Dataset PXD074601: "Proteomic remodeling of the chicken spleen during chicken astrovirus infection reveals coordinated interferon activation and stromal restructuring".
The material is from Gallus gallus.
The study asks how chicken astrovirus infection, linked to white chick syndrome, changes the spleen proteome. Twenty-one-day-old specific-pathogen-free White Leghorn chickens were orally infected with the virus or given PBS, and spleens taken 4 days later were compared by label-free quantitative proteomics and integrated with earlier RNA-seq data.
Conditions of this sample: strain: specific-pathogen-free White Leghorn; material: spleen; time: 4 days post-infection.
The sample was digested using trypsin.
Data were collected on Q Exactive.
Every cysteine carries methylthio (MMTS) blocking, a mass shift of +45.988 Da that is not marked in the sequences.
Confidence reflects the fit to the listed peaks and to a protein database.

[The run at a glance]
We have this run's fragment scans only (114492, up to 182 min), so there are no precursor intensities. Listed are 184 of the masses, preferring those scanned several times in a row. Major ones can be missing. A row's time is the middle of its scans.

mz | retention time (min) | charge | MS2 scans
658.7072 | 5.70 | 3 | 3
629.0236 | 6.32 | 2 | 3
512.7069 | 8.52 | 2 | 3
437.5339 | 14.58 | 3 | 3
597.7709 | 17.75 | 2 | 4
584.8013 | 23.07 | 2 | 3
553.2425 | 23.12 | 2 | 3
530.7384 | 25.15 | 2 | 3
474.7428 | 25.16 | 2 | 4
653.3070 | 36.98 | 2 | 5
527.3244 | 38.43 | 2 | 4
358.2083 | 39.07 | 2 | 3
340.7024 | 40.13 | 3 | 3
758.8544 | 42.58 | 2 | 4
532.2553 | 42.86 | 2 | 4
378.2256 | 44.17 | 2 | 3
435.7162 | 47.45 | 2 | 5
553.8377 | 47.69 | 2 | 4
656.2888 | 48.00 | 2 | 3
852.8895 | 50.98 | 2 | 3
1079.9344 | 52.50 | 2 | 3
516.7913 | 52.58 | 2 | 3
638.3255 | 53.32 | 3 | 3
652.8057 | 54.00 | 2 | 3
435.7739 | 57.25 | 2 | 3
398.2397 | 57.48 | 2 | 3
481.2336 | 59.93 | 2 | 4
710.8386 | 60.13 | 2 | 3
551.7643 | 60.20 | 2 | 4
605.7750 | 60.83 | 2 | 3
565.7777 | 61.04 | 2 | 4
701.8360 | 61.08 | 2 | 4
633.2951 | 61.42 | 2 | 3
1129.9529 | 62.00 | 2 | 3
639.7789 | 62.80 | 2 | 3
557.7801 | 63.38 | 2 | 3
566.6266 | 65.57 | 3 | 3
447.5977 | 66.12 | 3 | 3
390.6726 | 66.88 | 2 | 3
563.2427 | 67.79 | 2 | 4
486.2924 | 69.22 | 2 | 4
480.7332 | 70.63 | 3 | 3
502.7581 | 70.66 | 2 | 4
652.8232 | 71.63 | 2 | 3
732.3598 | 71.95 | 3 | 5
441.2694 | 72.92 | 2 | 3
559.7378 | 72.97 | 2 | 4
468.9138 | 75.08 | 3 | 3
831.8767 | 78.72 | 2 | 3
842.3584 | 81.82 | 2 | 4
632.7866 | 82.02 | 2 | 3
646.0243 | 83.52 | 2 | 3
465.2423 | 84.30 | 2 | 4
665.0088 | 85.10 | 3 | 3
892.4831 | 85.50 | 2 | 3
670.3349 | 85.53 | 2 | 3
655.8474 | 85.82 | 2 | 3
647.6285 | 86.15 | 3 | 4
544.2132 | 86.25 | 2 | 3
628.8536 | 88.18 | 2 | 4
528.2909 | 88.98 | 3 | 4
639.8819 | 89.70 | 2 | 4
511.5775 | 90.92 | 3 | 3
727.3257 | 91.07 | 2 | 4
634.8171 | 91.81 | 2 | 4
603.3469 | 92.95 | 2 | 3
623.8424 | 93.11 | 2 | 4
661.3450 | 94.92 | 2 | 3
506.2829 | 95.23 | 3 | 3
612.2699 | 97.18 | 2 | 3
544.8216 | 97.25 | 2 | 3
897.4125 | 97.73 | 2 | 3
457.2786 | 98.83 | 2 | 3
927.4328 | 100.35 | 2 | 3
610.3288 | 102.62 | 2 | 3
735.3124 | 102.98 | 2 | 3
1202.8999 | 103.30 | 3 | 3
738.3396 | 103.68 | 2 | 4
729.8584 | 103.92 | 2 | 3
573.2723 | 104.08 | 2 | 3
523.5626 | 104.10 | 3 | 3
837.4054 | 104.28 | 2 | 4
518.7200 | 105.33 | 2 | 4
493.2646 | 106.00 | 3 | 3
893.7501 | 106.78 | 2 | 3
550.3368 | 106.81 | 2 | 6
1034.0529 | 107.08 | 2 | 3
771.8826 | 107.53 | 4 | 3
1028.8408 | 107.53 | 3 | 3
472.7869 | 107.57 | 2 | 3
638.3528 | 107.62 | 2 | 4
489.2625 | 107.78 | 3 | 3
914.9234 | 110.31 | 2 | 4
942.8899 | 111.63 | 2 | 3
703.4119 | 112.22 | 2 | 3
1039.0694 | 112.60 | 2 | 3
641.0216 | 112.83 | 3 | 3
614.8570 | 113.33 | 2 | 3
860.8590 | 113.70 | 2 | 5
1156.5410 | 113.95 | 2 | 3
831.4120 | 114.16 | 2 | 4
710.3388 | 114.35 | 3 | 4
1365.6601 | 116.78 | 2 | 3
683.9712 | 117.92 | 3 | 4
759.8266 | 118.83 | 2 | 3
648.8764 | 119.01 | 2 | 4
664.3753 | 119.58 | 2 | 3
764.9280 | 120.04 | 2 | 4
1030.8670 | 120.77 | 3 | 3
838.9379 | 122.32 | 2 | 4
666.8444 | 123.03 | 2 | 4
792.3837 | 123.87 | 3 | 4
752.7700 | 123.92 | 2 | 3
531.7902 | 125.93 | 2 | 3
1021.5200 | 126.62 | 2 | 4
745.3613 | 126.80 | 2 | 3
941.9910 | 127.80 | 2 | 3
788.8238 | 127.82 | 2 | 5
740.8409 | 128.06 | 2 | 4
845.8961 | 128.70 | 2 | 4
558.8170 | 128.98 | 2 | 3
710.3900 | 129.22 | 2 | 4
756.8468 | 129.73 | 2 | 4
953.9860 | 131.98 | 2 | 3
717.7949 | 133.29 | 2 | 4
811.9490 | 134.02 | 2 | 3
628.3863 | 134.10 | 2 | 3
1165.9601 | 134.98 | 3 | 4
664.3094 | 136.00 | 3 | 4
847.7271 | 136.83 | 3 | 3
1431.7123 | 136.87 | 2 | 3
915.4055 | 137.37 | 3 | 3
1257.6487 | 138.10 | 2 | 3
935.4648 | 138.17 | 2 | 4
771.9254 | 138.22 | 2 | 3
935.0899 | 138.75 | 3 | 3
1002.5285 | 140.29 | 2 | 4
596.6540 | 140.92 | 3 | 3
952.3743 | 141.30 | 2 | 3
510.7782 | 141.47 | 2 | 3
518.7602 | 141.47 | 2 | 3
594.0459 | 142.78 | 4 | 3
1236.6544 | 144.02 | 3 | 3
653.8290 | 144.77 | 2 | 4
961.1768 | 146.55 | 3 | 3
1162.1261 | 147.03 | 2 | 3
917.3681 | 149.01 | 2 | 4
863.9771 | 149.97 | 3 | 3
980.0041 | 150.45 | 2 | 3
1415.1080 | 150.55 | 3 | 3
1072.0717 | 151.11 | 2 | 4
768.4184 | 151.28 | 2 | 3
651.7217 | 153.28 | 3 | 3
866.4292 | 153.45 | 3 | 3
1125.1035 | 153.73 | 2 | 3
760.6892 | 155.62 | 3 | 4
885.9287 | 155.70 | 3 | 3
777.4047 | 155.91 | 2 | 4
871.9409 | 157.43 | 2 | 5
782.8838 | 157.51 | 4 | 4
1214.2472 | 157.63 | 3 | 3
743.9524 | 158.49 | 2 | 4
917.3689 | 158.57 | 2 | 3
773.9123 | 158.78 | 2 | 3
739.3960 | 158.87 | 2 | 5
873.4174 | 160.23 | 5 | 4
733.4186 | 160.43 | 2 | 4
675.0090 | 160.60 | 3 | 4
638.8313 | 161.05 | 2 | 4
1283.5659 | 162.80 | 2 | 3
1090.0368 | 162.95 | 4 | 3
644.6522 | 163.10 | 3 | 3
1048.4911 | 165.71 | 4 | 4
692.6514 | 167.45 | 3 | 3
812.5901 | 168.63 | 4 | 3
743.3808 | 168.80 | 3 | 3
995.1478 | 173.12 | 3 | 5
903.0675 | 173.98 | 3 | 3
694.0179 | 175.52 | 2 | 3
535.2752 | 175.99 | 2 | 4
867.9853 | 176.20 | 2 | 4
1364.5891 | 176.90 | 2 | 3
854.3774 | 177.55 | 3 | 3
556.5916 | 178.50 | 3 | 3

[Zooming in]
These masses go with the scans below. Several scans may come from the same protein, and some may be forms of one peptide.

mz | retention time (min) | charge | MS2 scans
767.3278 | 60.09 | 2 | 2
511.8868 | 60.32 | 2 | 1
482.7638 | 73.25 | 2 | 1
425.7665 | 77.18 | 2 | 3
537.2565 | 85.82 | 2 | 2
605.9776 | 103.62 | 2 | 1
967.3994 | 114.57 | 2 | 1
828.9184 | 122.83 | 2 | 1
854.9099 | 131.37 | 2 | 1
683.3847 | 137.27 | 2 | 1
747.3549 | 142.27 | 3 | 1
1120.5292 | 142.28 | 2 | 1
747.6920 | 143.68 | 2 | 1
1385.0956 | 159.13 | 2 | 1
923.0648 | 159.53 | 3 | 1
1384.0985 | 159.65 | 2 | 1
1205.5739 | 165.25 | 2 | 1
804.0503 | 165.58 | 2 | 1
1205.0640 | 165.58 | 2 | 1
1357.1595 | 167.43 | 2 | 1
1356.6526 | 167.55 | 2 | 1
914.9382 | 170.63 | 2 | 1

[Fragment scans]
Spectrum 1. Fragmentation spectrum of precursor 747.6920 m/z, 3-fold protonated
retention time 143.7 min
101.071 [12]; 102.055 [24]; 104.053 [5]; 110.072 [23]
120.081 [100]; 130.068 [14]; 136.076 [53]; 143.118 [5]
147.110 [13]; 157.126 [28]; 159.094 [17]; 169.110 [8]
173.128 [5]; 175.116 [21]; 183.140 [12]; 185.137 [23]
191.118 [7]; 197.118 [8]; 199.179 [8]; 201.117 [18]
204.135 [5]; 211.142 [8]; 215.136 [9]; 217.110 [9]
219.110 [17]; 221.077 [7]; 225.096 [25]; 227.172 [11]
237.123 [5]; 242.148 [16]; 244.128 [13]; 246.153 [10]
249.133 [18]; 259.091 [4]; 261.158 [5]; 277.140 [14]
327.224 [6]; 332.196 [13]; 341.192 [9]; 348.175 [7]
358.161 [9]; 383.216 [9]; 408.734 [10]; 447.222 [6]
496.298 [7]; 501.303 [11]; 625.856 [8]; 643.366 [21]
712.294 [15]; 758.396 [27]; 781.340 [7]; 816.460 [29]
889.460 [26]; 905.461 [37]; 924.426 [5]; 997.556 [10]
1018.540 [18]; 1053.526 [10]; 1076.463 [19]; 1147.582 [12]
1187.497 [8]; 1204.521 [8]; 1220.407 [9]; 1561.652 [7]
Peaks accounted for:
101.071 Imm-Q
102.055 Imm-E
110.072 Imm-H
120.081 Imm-F
136.076 Imm-Y
204.135 y(2)
332.196 b(3)
341.192 y(3)
358.161 internal LED
781.340 y(13)²⁺
1076.463 y(9)
1187.497 y(10)-NH3
1204.521 y(10)
Shortlist:
#1 LAFAYLEDLQSEFDEQHGK isolated at M+1 (85%)
Protein: Vesicle-trafficking protein SEC22b (SEC22B, Q5ZJW4)

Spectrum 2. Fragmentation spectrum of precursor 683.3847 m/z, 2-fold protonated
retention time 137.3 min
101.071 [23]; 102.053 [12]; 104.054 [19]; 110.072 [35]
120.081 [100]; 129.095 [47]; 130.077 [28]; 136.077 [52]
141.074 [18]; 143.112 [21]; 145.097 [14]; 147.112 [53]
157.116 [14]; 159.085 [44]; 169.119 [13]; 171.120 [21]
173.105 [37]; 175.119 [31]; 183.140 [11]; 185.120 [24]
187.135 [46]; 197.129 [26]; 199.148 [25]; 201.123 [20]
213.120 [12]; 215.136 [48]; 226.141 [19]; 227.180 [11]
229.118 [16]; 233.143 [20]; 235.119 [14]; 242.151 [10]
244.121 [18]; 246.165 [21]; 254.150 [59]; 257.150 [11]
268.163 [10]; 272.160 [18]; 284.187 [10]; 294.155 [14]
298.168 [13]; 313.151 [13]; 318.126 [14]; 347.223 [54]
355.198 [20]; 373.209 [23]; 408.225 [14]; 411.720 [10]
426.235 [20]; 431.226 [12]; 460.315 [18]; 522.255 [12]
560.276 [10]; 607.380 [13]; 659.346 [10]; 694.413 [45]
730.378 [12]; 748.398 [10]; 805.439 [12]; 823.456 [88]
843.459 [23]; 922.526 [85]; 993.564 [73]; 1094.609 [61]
Peaks accounted for:
120.081 Imm-F
147.112 y(1)
201.123 internal TV
229.118 internal VE
254.150 b(3)-H2O
272.160 b(3)
347.223 y(3)
355.198 b(4)-H2O
373.209 b(4)
426.235 b(5)-H2O
460.315 y(4)
607.380 y(5)
694.413 y(6)
805.439 y(7)-H2O
823.456 y(7)
922.526 y(8)
993.564 y(9)
1094.609 y(10)
Shortlist:
#1 GTLTAVESFLTVK (99%)
Protein: Saccharopine dehydrogenase-like oxidoreductase (RCJMB04_1m12, Q5ZMK3)

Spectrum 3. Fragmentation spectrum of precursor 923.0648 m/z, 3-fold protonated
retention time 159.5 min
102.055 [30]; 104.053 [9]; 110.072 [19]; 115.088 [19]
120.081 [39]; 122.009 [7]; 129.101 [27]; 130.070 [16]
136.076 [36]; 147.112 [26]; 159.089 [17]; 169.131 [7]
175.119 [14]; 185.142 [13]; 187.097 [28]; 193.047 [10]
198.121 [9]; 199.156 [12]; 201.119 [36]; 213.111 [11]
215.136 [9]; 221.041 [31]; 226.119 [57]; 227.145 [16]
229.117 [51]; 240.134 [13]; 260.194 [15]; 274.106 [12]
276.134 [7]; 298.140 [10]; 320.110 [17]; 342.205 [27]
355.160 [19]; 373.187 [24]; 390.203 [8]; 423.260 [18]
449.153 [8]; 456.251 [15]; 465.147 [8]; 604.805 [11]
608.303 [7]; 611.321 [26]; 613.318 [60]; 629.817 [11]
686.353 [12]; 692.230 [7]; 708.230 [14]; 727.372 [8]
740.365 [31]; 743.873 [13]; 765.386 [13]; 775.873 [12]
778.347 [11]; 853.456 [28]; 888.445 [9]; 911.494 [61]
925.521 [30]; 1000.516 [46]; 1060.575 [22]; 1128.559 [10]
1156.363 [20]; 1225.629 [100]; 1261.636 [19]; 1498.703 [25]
Peaks accounted for:
102.055 Imm-E
104.053 Imm-M
120.081 Imm-F
129.101 y(1)-H2O
136.076 Imm-Y
147.112 y(1)
193.047 a(2)
221.041 b(2)
226.119 internal PQ
229.117 internal VE
260.194 y(2)
276.134 internal QF
320.110 b(3)
342.205 internal IDI
355.160 internal EPQ
373.187 internal PQF
390.203 internal FLE
423.260 y(3)
449.153 b(4)
465.147 internal SCID
604.805 y(10)-NH3²⁺
611.321 y(5)
613.318 y(10)²⁺
692.230 b(7)
740.365 y(6)
853.456 y(7)
1000.516 y(8)
1156.363 b(11)
1225.629 y(10)
Shortlist:
#1 ACVEN[+0.9840]GASCIDISGEPQFLEGMYLK (90%)
Protein: Saccharopine dehydrogenase-like oxidoreductase (RCJMB04_1m12, Q5ZMK3)

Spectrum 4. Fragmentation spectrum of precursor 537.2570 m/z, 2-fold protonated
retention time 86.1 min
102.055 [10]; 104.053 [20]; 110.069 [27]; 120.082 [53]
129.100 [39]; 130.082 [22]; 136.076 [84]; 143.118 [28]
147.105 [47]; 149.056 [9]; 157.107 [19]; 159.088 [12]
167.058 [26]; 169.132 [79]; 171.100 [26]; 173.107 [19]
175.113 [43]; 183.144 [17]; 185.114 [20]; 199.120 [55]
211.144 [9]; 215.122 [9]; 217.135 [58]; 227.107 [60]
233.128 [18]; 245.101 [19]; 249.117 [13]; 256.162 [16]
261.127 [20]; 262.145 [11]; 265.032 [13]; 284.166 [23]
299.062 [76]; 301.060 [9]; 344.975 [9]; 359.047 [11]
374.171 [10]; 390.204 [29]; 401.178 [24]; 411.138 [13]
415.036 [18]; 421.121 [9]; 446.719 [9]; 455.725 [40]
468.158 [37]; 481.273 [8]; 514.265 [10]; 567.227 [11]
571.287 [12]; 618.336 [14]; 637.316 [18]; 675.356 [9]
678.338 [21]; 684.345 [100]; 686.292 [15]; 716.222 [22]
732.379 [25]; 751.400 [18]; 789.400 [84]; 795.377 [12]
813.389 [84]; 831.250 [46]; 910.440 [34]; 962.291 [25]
Peaks accounted for:
102.055 Imm-E
120.082 Imm-F
136.076 Imm-Y
157.107 y(1)-H2O
233.128 a(2)
261.127 b(2)
374.171 internal PEF
446.719 y(8)-H2O²⁺
455.725 y(8)²⁺
684.345 y(6)
795.377 y(7)-H2O
813.389 y(7)
910.440 y(8)
Shortlist:
#1 YPEFFSAGR (99%)
Protein: Saccharopine dehydrogenase-like oxidoreductase (RCJMB04_1m12, Q5ZMK3)
Probable co-eluting peptide: IMDCVGCDK [z=2] - y(3) 411.138, y(4) 468.158, y(5) 567.227, y(6) 716.222, y(7) 831.250, y(8) 962.291

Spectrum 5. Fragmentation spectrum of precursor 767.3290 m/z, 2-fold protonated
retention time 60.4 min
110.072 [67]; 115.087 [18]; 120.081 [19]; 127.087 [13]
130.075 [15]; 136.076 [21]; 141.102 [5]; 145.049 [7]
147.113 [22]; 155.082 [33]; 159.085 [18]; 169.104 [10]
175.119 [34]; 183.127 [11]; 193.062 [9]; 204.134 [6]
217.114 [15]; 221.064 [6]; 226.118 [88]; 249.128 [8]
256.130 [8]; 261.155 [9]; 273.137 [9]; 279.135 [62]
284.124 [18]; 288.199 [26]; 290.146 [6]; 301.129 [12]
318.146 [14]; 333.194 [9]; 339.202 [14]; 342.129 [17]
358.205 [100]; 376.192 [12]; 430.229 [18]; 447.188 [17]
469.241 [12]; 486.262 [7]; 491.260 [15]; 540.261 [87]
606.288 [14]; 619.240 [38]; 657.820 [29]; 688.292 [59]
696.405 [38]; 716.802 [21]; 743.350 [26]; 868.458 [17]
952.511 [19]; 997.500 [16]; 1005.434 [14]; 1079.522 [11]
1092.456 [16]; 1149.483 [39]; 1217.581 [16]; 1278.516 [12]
Peaks accounted for:
110.072 Imm-H
147.113 y(1)
256.130 b(3)
284.124 internal GPE
333.194 y(2)
491.260 y(4)
606.288 y(5)
688.292 y(12)²⁺
716.802 y(13)²⁺
743.350 y(6)
1005.434 y(8)
1092.456 y(9)
1149.483 y(10)
1278.516 y(11)
Shortlist:
#1 TGPEGSCIHDGTWK (99%)
Protein: Saccharopine dehydrogenase-like oxidoreductase (RCJMB04_1m12, Q5ZMK3)

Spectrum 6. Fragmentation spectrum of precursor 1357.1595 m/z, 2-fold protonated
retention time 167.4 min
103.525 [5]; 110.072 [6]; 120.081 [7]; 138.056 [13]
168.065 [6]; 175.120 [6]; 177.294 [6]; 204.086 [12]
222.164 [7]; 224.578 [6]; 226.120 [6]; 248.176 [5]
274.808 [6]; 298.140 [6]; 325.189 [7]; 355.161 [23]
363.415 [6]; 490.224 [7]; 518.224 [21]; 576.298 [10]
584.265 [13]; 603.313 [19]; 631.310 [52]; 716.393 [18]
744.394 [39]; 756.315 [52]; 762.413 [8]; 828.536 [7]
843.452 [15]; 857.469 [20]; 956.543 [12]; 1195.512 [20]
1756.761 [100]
Peaks accounted for:
120.081 Imm-F
175.120 y(1)
226.120 internal PAG
325.189 internal PNL
355.161 internal PAGE
518.224 internal PAGEY
584.265 y(4)
603.313 a(6)
631.310 b(6)
716.393 a(7)
744.394 b(7)
756.315 y(6)
857.469 b(8)
956.543 b(9)
1195.512 y(10)
1756.761 y(15)
Shortlist:
#1 LPAGEYIIVPSTFEPNLN[+0.9840]GDFCLR isolated at M+1 (85%)
Protein: Calpain-2 catalytic subunit (CAPN2, Q92178)

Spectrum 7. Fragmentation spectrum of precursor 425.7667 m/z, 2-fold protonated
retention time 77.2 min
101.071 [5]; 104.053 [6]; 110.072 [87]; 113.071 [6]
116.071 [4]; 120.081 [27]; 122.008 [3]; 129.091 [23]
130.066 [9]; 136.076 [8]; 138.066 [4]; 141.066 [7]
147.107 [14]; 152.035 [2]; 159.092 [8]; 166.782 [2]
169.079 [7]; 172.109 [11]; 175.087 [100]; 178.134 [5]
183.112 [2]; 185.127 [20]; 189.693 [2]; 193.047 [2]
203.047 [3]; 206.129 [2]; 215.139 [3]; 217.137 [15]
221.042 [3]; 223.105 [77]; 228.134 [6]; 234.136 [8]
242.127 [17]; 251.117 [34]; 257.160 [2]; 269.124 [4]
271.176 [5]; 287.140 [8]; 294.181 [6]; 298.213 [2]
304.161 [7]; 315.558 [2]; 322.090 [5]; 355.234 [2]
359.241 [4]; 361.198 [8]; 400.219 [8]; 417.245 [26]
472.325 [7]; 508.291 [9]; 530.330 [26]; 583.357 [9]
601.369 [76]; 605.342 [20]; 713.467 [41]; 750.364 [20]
Peaks accounted for:
110.072 Imm-H
508.291 b(4)
583.357 y(5)-NH3
605.342 b(5)
713.467 y(6)
Shortlist:
#1 HIRTPVK (25%)
Protein: Nuclear factor of activated T cells 2 (NFATC2, E1C473), if the peptide is right

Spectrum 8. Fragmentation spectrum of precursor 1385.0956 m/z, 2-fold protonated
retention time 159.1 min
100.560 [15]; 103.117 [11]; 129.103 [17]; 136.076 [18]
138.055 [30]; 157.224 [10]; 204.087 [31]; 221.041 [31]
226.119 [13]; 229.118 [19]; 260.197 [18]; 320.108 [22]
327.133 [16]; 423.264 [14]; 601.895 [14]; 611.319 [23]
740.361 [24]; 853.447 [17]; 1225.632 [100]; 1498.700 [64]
Peaks accounted for:
129.103 y(1)-H2O
136.076 Imm-Y
221.041 b(2)
226.119 internal PQ
229.118 internal VE
260.197 y(2)
320.108 b(3)
423.264 y(3)
611.319 y(5)
740.361 y(6)
853.447 y(7)
1225.632 y(10)
1498.700 y(13)
Shortlist:
#1 ACVEN[+0.9840]GASCIDISGEPQFLEGMYLK isolated at M+2 (90%)
Protein: Saccharopine dehydrogenase-like oxidoreductase (RCJMB04_1m12, Q5ZMK3)

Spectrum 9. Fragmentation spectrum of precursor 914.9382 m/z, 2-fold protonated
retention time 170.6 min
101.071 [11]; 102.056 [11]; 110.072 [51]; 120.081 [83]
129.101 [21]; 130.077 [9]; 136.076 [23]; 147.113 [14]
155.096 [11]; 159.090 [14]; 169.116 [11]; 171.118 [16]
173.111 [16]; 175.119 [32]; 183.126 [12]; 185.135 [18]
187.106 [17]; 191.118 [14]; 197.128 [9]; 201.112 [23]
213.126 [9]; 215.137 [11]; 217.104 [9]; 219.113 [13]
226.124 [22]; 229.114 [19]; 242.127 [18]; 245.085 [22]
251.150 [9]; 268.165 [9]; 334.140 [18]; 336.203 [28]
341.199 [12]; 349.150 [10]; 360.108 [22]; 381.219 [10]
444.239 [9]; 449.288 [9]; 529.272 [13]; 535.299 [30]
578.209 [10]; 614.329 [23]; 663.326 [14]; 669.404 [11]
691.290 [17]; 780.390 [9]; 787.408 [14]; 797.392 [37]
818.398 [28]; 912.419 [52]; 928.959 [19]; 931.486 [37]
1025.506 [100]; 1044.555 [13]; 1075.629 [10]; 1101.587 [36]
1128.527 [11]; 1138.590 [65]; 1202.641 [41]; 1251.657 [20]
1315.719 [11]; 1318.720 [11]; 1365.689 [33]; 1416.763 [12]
Peaks accounted for:
102.056 Imm-E
120.081 Imm-F
175.119 y(1)
191.118 a(2)
219.113 b(2)
334.140 b(3)
535.299 y(4)
578.209 b(5)
691.290 b(6)
797.392 y(6)
912.419 y(7)
1025.506 y(8)
1138.590 y(9)
Shortlist:
#1 FADEDLIIDFDNFVR (99%)
Protein: a variant or close relative of Calpain-2 catalytic subunit (CAPN2, Q92178)

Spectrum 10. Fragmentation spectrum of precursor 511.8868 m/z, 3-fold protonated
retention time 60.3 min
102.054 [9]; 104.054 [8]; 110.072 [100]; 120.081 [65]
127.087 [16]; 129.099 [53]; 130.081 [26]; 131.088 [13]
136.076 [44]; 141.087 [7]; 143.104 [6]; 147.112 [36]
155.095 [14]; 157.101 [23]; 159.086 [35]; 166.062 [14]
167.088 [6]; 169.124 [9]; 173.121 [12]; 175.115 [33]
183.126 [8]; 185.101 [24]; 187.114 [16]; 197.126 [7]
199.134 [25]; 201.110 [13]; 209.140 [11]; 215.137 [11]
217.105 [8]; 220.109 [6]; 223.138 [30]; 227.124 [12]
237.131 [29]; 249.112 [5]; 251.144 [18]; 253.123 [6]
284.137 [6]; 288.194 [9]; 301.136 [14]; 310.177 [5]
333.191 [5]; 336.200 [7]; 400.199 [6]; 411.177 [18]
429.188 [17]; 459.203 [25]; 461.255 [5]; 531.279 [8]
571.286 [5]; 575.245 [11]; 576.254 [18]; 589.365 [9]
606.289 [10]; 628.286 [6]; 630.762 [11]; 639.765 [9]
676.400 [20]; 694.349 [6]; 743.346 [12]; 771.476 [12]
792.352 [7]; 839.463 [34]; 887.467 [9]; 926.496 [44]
The same neutral mass as scan 5, in a different charge state and at about the same time. The peaks in common include that scan's y(1), y(2), y(5) and y(6).
Peaks accounted for:
102.054 Imm-E
110.072 Imm-H
147.112 y(1)
237.131 y(4)-H2O²⁺
333.191 y(2)
575.245 y(10)²⁺
606.289 y(5)
630.762 y(11)-H2O²⁺
639.765 y(11)²⁺
743.346 y(6)
Shortlist:
#1 TGPEGSCIHDGTWK (90%)
Protein: Saccharopine dehydrogenase-like oxidoreductase (RCJMB04_1m12, Q5ZMK3)

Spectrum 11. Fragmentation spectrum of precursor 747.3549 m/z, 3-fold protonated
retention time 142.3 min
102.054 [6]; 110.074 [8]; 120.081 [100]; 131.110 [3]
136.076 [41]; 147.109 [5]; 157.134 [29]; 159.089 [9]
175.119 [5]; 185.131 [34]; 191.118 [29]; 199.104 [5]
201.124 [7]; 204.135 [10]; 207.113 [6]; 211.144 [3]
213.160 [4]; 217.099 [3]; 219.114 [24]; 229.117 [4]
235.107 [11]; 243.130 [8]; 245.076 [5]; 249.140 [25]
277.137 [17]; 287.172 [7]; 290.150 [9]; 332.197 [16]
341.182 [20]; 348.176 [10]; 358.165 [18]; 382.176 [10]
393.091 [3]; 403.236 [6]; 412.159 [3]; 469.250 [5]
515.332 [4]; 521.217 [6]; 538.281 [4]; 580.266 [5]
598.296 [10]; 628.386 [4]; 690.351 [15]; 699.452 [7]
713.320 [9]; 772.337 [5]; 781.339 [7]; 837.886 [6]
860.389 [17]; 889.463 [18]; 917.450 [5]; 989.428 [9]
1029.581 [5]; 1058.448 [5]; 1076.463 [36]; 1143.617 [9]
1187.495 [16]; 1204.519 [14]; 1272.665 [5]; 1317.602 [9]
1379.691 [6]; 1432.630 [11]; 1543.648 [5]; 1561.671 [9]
Peaks accounted for:
102.054 Imm-E
120.081 Imm-F
136.076 Imm-Y
157.134 a(2)
185.131 b(2)
191.118 internal AF-CO
201.124 internal DL-CO
204.135 y(2)
207.113 internal AY-CO
219.114 internal AF
229.117 internal DL
235.107 internal AY
245.076 internal ED
290.150 internal AFA
332.197 b(3)
382.176 internal FAY
403.236 b(4)
469.250 y(4)
598.296 y(5)
713.320 y(6)
772.337 y(13)-H2O²⁺
781.339 y(13)²⁺
837.886 y(14)²⁺
860.389 y(7)
989.428 y(8)
1058.448 y(9)-H2O
1076.463 y(9)
1187.495 y(10)-NH3
1204.519 y(10)
1317.602 y(11)
1432.630 y(12)
1543.648 y(13)-H2O
1561.671 y(13)
Shortlist:
#1 LAFAYLEDLQSEFDEQHGK (99%)
Protein: Vesicle-trafficking protein SEC22b (SEC22B, Q5ZJW4)

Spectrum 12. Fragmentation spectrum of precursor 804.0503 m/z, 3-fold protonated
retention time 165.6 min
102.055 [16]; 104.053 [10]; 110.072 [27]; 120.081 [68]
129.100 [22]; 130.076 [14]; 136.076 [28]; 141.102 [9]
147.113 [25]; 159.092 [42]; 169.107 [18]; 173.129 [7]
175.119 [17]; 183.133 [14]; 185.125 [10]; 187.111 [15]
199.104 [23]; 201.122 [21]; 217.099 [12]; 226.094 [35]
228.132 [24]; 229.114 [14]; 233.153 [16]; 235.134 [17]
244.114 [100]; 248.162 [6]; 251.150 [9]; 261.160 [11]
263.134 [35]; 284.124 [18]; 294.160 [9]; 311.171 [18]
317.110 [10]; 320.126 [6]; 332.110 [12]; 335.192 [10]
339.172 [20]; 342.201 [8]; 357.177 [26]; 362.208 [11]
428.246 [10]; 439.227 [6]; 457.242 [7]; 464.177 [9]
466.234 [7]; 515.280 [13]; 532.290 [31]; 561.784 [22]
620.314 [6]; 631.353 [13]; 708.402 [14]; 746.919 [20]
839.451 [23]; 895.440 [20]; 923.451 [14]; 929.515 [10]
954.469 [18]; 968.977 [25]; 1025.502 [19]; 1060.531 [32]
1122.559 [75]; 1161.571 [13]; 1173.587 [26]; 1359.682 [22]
Peaks accounted for:
104.053 Imm-M
120.081 Imm-F
130.076 y(2)-NH3²⁺
136.076 Imm-Y
175.119 y(1)
263.134 b(2)
284.124 internal PAD
320.126 internal GFD
362.208 b(3)
439.227 y(3)
561.784 y(10)²⁺
708.402 y(6)
839.451 y(7)
954.469 y(8)
1025.502 y(9)
1122.559 y(10)
Shortlist:
#1 VYVIGSCGFDSIPADMGVLYTR isolated at M+1 (90%)
Protein: Saccharopine dehydrogenase-like oxidoreductase (RCJMB04_1m12, Q5ZMK3)

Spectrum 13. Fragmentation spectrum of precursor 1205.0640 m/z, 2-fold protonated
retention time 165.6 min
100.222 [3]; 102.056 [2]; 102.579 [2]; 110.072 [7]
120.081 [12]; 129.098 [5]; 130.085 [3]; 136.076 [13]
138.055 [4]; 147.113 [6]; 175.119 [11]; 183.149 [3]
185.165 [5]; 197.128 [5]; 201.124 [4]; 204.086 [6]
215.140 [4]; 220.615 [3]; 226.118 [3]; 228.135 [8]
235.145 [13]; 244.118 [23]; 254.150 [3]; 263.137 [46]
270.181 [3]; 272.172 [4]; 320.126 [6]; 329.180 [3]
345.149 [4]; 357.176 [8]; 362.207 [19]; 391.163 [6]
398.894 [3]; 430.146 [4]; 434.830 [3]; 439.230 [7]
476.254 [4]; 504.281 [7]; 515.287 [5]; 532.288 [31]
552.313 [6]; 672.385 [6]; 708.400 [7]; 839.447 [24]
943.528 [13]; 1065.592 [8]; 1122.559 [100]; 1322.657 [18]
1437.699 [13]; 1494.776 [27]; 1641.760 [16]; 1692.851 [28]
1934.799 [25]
Peaks accounted for:
120.081 Imm-F
136.076 Imm-Y
175.119 y(1)
201.124 internal SI
235.145 a(2)
263.137 b(2)
270.181 internal VIG
320.126 internal GFD
362.207 b(3)
439.230 y(3)
552.313 y(4)
708.400 y(6)
839.447 y(7)
1122.559 y(10)
1322.657 y(12)
1437.699 y(13)
Shortlist:
#1 VYVIGSCGFDSIPADMGVLYTR (90%)
Protein: Saccharopine dehydrogenase-like oxidoreductase (RCJMB04_1m12, Q5ZMK3)

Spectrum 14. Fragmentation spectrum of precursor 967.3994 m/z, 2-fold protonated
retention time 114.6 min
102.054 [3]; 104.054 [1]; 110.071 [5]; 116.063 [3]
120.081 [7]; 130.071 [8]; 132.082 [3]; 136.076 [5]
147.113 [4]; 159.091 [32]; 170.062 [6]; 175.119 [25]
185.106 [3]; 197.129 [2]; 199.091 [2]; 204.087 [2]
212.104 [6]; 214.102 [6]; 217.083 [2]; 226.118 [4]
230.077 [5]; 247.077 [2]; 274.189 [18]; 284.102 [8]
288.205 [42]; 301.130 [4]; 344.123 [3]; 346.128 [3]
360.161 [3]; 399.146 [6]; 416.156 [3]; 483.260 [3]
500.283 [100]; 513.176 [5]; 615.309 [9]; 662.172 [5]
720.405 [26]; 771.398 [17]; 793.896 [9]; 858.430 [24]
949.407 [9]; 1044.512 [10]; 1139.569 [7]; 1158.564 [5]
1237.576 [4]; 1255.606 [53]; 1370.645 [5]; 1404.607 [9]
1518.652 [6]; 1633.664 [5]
Peaks accounted for:
102.054 Imm-E
159.091 Imm-W
175.119 y(1)
212.104 internal PN
230.077 internal ND
274.189 y(2)
284.102 b(2)-NH3
301.130 b(2)
344.123 internal NDN
416.156 b(3)
483.260 y(4)-NH3
500.283 y(4)
513.176 b(4)-NH3
615.309 y(5)
662.172 b(5)-NH3
771.398 y(7)
858.430 y(8)
1044.512 y(9)
1158.564 y(10)
1255.606 y(11)
1404.607 y(12)
1518.652 y(13)
1633.664 y(14)
Shortlist:
#1 WNDNCPNWSGVDPEVR (99%)
Protein: Calpain-2 catalytic subunit (CAPN2, Q92178)

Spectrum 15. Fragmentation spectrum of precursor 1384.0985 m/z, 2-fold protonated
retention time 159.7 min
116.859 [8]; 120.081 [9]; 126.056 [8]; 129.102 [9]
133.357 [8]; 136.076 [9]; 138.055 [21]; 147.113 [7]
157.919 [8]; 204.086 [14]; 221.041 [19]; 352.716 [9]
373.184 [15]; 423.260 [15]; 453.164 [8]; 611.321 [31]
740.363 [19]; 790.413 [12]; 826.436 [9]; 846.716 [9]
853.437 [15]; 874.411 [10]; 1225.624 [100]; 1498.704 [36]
Peaks accounted for:
120.081 Imm-F
129.102 y(1)-H2O
136.076 Imm-Y
147.113 y(1)
221.041 b(2)
373.184 internal PQF
423.260 y(3)
611.321 y(5)
740.363 y(6)
853.437 y(7)
1225.624 y(10)
Shortlist:
#1 ACVEN[+0.9840]GASCIDISGEPQFLEGMYLK (45%)
#2 ACVENGASCIDISGEPQFLEGMYLK isolated at M+1 (45%)
Protein: Saccharopine dehydrogenase-like oxidoreductase (RCJMB04_1m12, Q5ZMK3)

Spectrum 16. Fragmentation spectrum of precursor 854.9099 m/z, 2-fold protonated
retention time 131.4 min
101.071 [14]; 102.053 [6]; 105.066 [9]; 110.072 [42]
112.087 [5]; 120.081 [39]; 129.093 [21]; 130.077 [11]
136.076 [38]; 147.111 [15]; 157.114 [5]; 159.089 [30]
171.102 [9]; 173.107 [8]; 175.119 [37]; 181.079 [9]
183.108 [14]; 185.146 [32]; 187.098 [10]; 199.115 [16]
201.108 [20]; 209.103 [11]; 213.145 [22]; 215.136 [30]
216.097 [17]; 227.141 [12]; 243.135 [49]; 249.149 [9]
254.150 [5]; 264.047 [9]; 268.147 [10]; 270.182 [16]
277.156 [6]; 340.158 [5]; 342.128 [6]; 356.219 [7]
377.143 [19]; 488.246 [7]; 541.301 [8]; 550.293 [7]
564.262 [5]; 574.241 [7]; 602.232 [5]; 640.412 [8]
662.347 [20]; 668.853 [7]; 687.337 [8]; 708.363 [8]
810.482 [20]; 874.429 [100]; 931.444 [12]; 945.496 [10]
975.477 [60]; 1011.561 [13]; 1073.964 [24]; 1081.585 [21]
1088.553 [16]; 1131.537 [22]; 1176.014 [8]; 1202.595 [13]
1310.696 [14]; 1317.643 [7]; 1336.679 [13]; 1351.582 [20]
Peaks accounted for:
112.087 Imm-R-NH3
175.119 y(1)
215.136 a(2)
243.135 b(2)
356.219 b(3)
488.246 y(9)²⁺
602.232 b(5)-NH3
662.347 y(6)
874.429 y(8)
975.477 y(9)
1088.553 y(10)
1202.595 y(11)
Shortlist:
#1 LEICNLTPDTLASDR isolated at M+2 (99%)
Protein: Calpain-2 catalytic subunit (CAPN2, Q92178)

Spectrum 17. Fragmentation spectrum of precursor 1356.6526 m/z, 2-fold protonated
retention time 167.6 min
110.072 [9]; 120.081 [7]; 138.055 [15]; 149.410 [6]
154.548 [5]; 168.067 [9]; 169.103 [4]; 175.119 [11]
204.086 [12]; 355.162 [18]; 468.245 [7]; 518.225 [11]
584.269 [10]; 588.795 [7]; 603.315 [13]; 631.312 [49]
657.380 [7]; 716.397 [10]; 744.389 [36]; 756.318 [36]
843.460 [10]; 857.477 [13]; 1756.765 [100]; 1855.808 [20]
Peaks accounted for:
120.081 Imm-F
175.119 y(1)
355.162 internal PAGE
468.245 b(5)
518.225 internal PAGEY
584.269 y(4)
603.315 a(6)
631.312 b(6)
716.397 a(7)
744.389 b(7)
756.318 y(6)
857.477 b(8)
1756.765 y(15)
Shortlist:
#1 LPAGEYIIVPSTFEPNLN[+0.9840]GDFCLR (85%)
Protein: Calpain-2 catalytic subunit (CAPN2, Q92178)

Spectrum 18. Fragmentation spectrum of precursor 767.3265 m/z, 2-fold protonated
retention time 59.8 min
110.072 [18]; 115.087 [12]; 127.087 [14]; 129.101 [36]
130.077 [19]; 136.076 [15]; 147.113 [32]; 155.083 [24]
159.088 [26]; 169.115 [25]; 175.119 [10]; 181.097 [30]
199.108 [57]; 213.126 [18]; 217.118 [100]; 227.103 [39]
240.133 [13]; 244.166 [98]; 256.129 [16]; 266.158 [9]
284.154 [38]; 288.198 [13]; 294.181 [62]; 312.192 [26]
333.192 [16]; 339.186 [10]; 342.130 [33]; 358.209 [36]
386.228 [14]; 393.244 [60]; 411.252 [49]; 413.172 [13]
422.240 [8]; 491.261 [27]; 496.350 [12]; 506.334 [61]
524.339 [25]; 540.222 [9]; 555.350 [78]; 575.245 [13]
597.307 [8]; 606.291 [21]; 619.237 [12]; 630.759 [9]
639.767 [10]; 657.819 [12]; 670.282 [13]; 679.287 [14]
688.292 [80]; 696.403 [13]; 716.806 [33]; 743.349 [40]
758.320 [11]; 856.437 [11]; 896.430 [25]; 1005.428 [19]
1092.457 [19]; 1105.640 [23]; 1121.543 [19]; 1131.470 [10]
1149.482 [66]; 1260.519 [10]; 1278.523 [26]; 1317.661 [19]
Same neutral mass as scan 10, in a different charge state and at about the same time. The peaks in common include that scan's y(1), y(2), y(5), y(6), y(10)²⁺ and y(11)²⁺.
Peaks accounted for:
110.072 Imm-H
129.101 y(1)-H2O
147.113 y(1)
256.129 b(3)
333.192 y(2)
491.261 y(4)
575.245 y(10)²⁺
606.291 y(5)
630.759 y(11)-H2O²⁺
639.767 y(11)²⁺
679.287 y(12)-H2O²⁺
688.292 y(12)²⁺
716.806 y(13)²⁺
743.349 y(6)
758.320 precursor-H2O²⁺
856.437 y(7)
1005.428 y(8)
1092.457 y(9)
1131.470 y(10)-H2O
1149.482 y(10)
1260.519 y(11)-H2O
1278.523 y(11)
Shortlist:
#1 TGPEGSCIHDGTWK (99%)
Protein: Saccharopine dehydrogenase-like oxidoreductase (RCJMB04_1m12, Q5ZMK3)

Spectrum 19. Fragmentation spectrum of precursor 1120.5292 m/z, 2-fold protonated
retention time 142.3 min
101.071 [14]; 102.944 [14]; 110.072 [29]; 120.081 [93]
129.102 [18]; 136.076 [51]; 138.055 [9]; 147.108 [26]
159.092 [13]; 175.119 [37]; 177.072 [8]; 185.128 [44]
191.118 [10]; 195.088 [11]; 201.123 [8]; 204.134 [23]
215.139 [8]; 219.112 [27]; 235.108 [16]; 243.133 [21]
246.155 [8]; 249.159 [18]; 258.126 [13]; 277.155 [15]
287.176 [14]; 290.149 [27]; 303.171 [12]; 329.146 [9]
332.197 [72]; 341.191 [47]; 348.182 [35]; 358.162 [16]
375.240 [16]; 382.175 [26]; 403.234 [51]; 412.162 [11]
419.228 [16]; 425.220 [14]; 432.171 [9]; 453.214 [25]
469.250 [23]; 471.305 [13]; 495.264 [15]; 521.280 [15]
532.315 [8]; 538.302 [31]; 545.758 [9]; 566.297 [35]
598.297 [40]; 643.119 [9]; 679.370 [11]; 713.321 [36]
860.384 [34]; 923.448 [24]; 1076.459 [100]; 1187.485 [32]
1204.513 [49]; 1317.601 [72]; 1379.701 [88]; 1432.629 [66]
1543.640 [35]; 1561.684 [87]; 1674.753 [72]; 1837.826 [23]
Same neutral mass as scan 11, at another charge and at about the same time. Recurring here: that scan's y(5), y(6), y(7), y(9), y(10), y(11), y(12) and y(13).
Peaks accounted for:
101.071 Imm-Q
110.072 Imm-H
120.081 Imm-F
129.102 y(1)-H2O
136.076 Imm-Y
185.128 b(2)
191.118 internal AF-CO
195.088 internal HG
204.134 y(2)
215.139 internal LE-CO
219.112 internal AF
235.108 internal AY
243.133 internal LE
249.159 internal YL-CO
277.155 internal YL
290.149 internal AFA
332.197 b(3)
341.191 y(3)
358.162 internal LED
375.240 a(4)
382.175 internal FAY
403.234 b(4)
453.214 internal AFAY
469.250 y(4)
538.302 a(5)
566.297 b(5)
598.297 y(5)
679.370 b(6)
713.321 y(6)
860.384 y(7)
923.448 b(8)
1076.459 y(9)
1187.485 y(10)-NH3
1204.513 y(10)
1317.601 y(11)
1432.629 y(12)
1543.640 y(13)-H2O
1561.684 y(13)
1674.753 y(14)
1837.826 y(15)
Shortlist:
#1 LAFAYLEDLQSEFDEQHGK (99%)
Protein: Vesicle-trafficking protein SEC22b (SEC22B, Q5ZJW4)

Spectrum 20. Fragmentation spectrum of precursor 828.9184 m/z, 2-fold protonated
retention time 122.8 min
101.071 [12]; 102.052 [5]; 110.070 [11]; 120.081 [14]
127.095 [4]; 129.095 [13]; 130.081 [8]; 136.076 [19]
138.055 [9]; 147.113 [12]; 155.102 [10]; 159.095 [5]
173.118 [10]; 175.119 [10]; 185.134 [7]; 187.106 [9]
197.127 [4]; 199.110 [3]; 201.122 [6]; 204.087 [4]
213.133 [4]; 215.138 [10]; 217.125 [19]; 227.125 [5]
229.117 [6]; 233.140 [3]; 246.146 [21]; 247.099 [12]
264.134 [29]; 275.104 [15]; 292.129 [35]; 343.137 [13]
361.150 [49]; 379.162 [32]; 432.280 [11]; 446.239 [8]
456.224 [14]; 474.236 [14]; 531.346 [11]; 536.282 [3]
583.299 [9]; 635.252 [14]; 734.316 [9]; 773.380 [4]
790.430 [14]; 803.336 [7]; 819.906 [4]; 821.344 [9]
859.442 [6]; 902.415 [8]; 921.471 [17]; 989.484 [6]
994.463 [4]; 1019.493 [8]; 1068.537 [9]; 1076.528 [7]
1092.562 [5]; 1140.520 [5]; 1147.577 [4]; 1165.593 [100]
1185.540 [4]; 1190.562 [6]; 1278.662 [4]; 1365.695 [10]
Peaks accounted for:
101.071 a(1)
120.081 Imm-F
136.076 Imm-Y
147.113 y(1)
187.106 internal VS
201.122 internal SI
264.134 a(2)
275.104 b(2)-NH3
292.129 b(2)
361.150 b(3)-H2O
379.162 b(3)
432.280 y(4)
474.236 b(4)-H2O
531.346 y(5)
583.299 y(11)²⁺
635.252 internal PFMGSD
790.430 y(8)
819.906 precursor-H2O²⁺
921.471 y(9)
1068.537 y(10)
1147.577 y(11)-H2O
1165.593 y(11)
1278.662 y(12)
1365.695 y(13)
Shortlist:
#1 QYSIPFMGSDVSVVK (98%)
Protein: Saccharopine dehydrogenase-like oxidoreductase (RCJMB04_1m12, Q5ZMK3)

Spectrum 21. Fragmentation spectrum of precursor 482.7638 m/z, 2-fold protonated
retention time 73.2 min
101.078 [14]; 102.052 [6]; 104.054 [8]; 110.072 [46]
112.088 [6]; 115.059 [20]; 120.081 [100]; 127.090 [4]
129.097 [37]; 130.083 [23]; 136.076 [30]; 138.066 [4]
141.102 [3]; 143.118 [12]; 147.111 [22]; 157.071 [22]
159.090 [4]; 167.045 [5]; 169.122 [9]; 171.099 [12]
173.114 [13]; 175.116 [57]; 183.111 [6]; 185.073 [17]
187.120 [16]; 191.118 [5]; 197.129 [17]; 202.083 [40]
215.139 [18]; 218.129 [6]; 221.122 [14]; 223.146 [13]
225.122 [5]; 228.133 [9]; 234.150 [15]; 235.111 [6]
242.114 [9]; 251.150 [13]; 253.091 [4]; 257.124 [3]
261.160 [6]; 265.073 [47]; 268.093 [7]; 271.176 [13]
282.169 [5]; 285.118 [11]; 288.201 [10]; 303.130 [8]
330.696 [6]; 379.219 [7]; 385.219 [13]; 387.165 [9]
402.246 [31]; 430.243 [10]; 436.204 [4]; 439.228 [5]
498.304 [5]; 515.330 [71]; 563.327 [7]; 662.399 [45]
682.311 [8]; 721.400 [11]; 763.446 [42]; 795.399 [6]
Peaks accounted for:
112.088 Imm-R-NH3
120.081 Imm-F
175.116 y(1)
202.083 b(2)
228.133 internal IN
261.160 internal FI
271.176 y(2)-NH3
285.118 b(3)-H2O
288.201 y(2)
303.130 b(3)
385.219 y(3)-NH3
402.246 y(3)
430.243 y(7)-H2O²⁺
498.304 y(4)-NH3
515.330 y(4)
662.399 y(5)
763.446 y(6)
Shortlist:
#1 SNTFINLR (99%)
Protein: Calpain-2 catalytic subunit (CAPN2, Q92178)

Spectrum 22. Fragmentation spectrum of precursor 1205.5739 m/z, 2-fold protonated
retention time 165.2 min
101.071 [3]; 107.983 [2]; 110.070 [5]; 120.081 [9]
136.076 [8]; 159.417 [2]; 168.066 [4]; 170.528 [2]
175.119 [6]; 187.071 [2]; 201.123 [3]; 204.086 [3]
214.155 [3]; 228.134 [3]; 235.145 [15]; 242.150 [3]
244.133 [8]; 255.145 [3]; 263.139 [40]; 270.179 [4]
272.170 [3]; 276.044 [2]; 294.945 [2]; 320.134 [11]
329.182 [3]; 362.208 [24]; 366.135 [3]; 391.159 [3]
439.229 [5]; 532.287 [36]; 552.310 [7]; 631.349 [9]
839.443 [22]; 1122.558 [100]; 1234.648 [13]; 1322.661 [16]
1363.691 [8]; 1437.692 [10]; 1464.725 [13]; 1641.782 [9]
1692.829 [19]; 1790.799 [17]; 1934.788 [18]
Peaks accounted for:
120.081 Imm-F
136.076 Imm-Y
175.119 y(1)
187.071 internal AD
201.123 internal SI
235.145 a(2)
263.139 b(2)
270.179 internal VIG
362.208 b(3)
439.229 y(3)
552.310 y(4)
839.443 y(7)
1122.558 y(10)
1322.661 y(12)
1437.692 y(13)
1641.782 y(15)
1790.799 y(16)
Shortlist:
#1 VYVIGSCGFDSIPADMGVLYTR isolated at M+1 (99%)
Protein: Saccharopine dehydrogenase-like oxidoreductase (RCJMB04_1m12, Q5ZMK3)

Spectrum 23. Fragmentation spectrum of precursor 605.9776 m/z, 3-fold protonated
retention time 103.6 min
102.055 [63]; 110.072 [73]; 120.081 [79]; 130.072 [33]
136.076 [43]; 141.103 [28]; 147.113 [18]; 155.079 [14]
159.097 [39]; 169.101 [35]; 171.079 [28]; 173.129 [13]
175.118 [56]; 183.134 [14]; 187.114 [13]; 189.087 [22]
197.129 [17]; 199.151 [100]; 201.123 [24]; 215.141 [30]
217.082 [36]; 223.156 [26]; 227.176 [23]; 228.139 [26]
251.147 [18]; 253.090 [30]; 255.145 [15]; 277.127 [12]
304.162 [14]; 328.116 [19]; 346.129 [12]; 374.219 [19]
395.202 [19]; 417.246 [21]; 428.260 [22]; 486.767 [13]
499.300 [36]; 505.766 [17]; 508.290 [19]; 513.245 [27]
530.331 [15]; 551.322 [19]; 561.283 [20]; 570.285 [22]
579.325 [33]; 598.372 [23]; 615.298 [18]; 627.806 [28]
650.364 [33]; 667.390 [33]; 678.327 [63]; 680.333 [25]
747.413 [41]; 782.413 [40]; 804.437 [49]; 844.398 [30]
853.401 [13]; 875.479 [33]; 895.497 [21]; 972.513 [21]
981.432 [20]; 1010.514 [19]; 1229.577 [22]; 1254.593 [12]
Peaks accounted for:
110.072 Imm-H
120.081 Imm-F
136.076 Imm-Y
175.118 y(1)
395.202 y(3)
486.767 y(10)²⁺
508.290 y(4)
513.245 b(4)
579.325 y(5)
650.364 y(6)
747.413 y(7)
804.437 y(8)
844.398 b(7)
875.479 y(9)
972.513 y(10)
Shortlist:
#1 LFHDPSFPAGPAALGYR (99%)
Protein: Calpain-2 catalytic subunit (CAPN2, Q92178)
Probable co-eluting peptide: ESEITDEDIDHILER [z=3] - b(2) 217.082, y(2) 304.162, y(3) 417.246, y(4) 530.331, y(5) 667.390, y(6) 782.413, y(7) 895.497, y(10) 1254.593

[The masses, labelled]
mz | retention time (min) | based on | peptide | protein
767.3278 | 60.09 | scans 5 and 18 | TGPEGSCIHDGTWK | Saccharopine dehydrogenase-like oxidoreductase (Q5ZMK3)
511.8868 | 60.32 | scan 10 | TGPEGSCIHDGTWK | Saccharopine dehydrogenase-like oxidoreductase (Q5ZMK3)
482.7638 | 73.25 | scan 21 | SNTFINLR | CAPN2
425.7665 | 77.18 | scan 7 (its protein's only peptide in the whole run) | HIRTPVK (only a guess) | NFATC2, if the peptide is right (rests on one peptide)
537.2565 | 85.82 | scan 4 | YPEFFSAGR | Saccharopine dehydrogenase-like oxidoreductase (Q5ZMK3)
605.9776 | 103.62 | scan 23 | LFHDPSFPAGPAALGYR | CAPN2
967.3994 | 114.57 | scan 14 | WNDNCPNWSGVDPEVR | CAPN2
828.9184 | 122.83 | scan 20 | QYSIPFMGSDVSVVK | Saccharopine dehydrogenase-like oxidoreductase (Q5ZMK3)
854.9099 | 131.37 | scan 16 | LEICNLTPDTLASDR isolated at M+2 | CAPN2
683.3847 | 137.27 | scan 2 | GTLTAVESFLTVK | Saccharopine dehydrogenase-like oxidoreductase (Q5ZMK3)
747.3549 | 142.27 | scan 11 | LAFAYLEDLQSEFDEQHGK | SEC22B
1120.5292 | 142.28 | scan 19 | LAFAYLEDLQSEFDEQHGK | SEC22B
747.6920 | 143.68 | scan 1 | LAFAYLEDLQSEFDEQHGK isolated at M+1 | SEC22B
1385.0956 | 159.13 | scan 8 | ACVEN[+0.9840]GASCIDISGEPQFLEGMYLK isolated at M+2 | Saccharopine dehydrogenase-like oxidoreductase (Q5ZMK3)
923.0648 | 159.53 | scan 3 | ACVEN[+0.9840]GASCIDISGEPQFLEGMYLK | Saccharopine dehydrogenase-like oxidoreductase (Q5ZMK3)
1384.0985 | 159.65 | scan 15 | ACVEN[+0.9840]GASCIDISGEPQFLEGMYLK (uncertain) | Saccharopine dehydrogenase-like oxidoreductase (Q5ZMK3)
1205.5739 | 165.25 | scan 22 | VYVIGSCGFDSIPADMGVLYTR isolated at M+1 | Saccharopine dehydrogenase-like oxidoreductase (Q5ZMK3)
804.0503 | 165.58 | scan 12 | VYVIGSCGFDSIPADMGVLYTR isolated at M+1 | Saccharopine dehydrogenase-like oxidoreductase (Q5ZMK3)
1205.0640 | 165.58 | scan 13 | VYVIGSCGFDSIPADMGVLYTR | Saccharopine dehydrogenase-like oxidoreductase (Q5ZMK3)
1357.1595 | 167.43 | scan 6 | LPAGEYIIVPSTFEPNLN[+0.9840]GDFCLR isolated at M+1 | CAPN2
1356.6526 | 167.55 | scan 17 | LPAGEYIIVPSTFEPNLN[+0.9840]GDFCLR | CAPN2
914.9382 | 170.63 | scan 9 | FADEDLIIDFDNFVR | a variant or close relative of CAPN2

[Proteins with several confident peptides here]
- Scans 2, 3, 4, 5, 8, 10, 12, 13, 15, 18, 20 and 22: 6 peptides of Saccharopine dehydrogenase-like oxidoreductase (RCJMB04_1m12, Q5ZMK3). These scans cover residues 117-141, 151-172, 177-203, 248-262 and 317-325 of its 434 residues.
- Scans 6, 9, 14, 16, 17, 21 and 23: 6 peptides of Calpain-2 catalytic subunit (CAPN2, Q92178) or of its close relatives.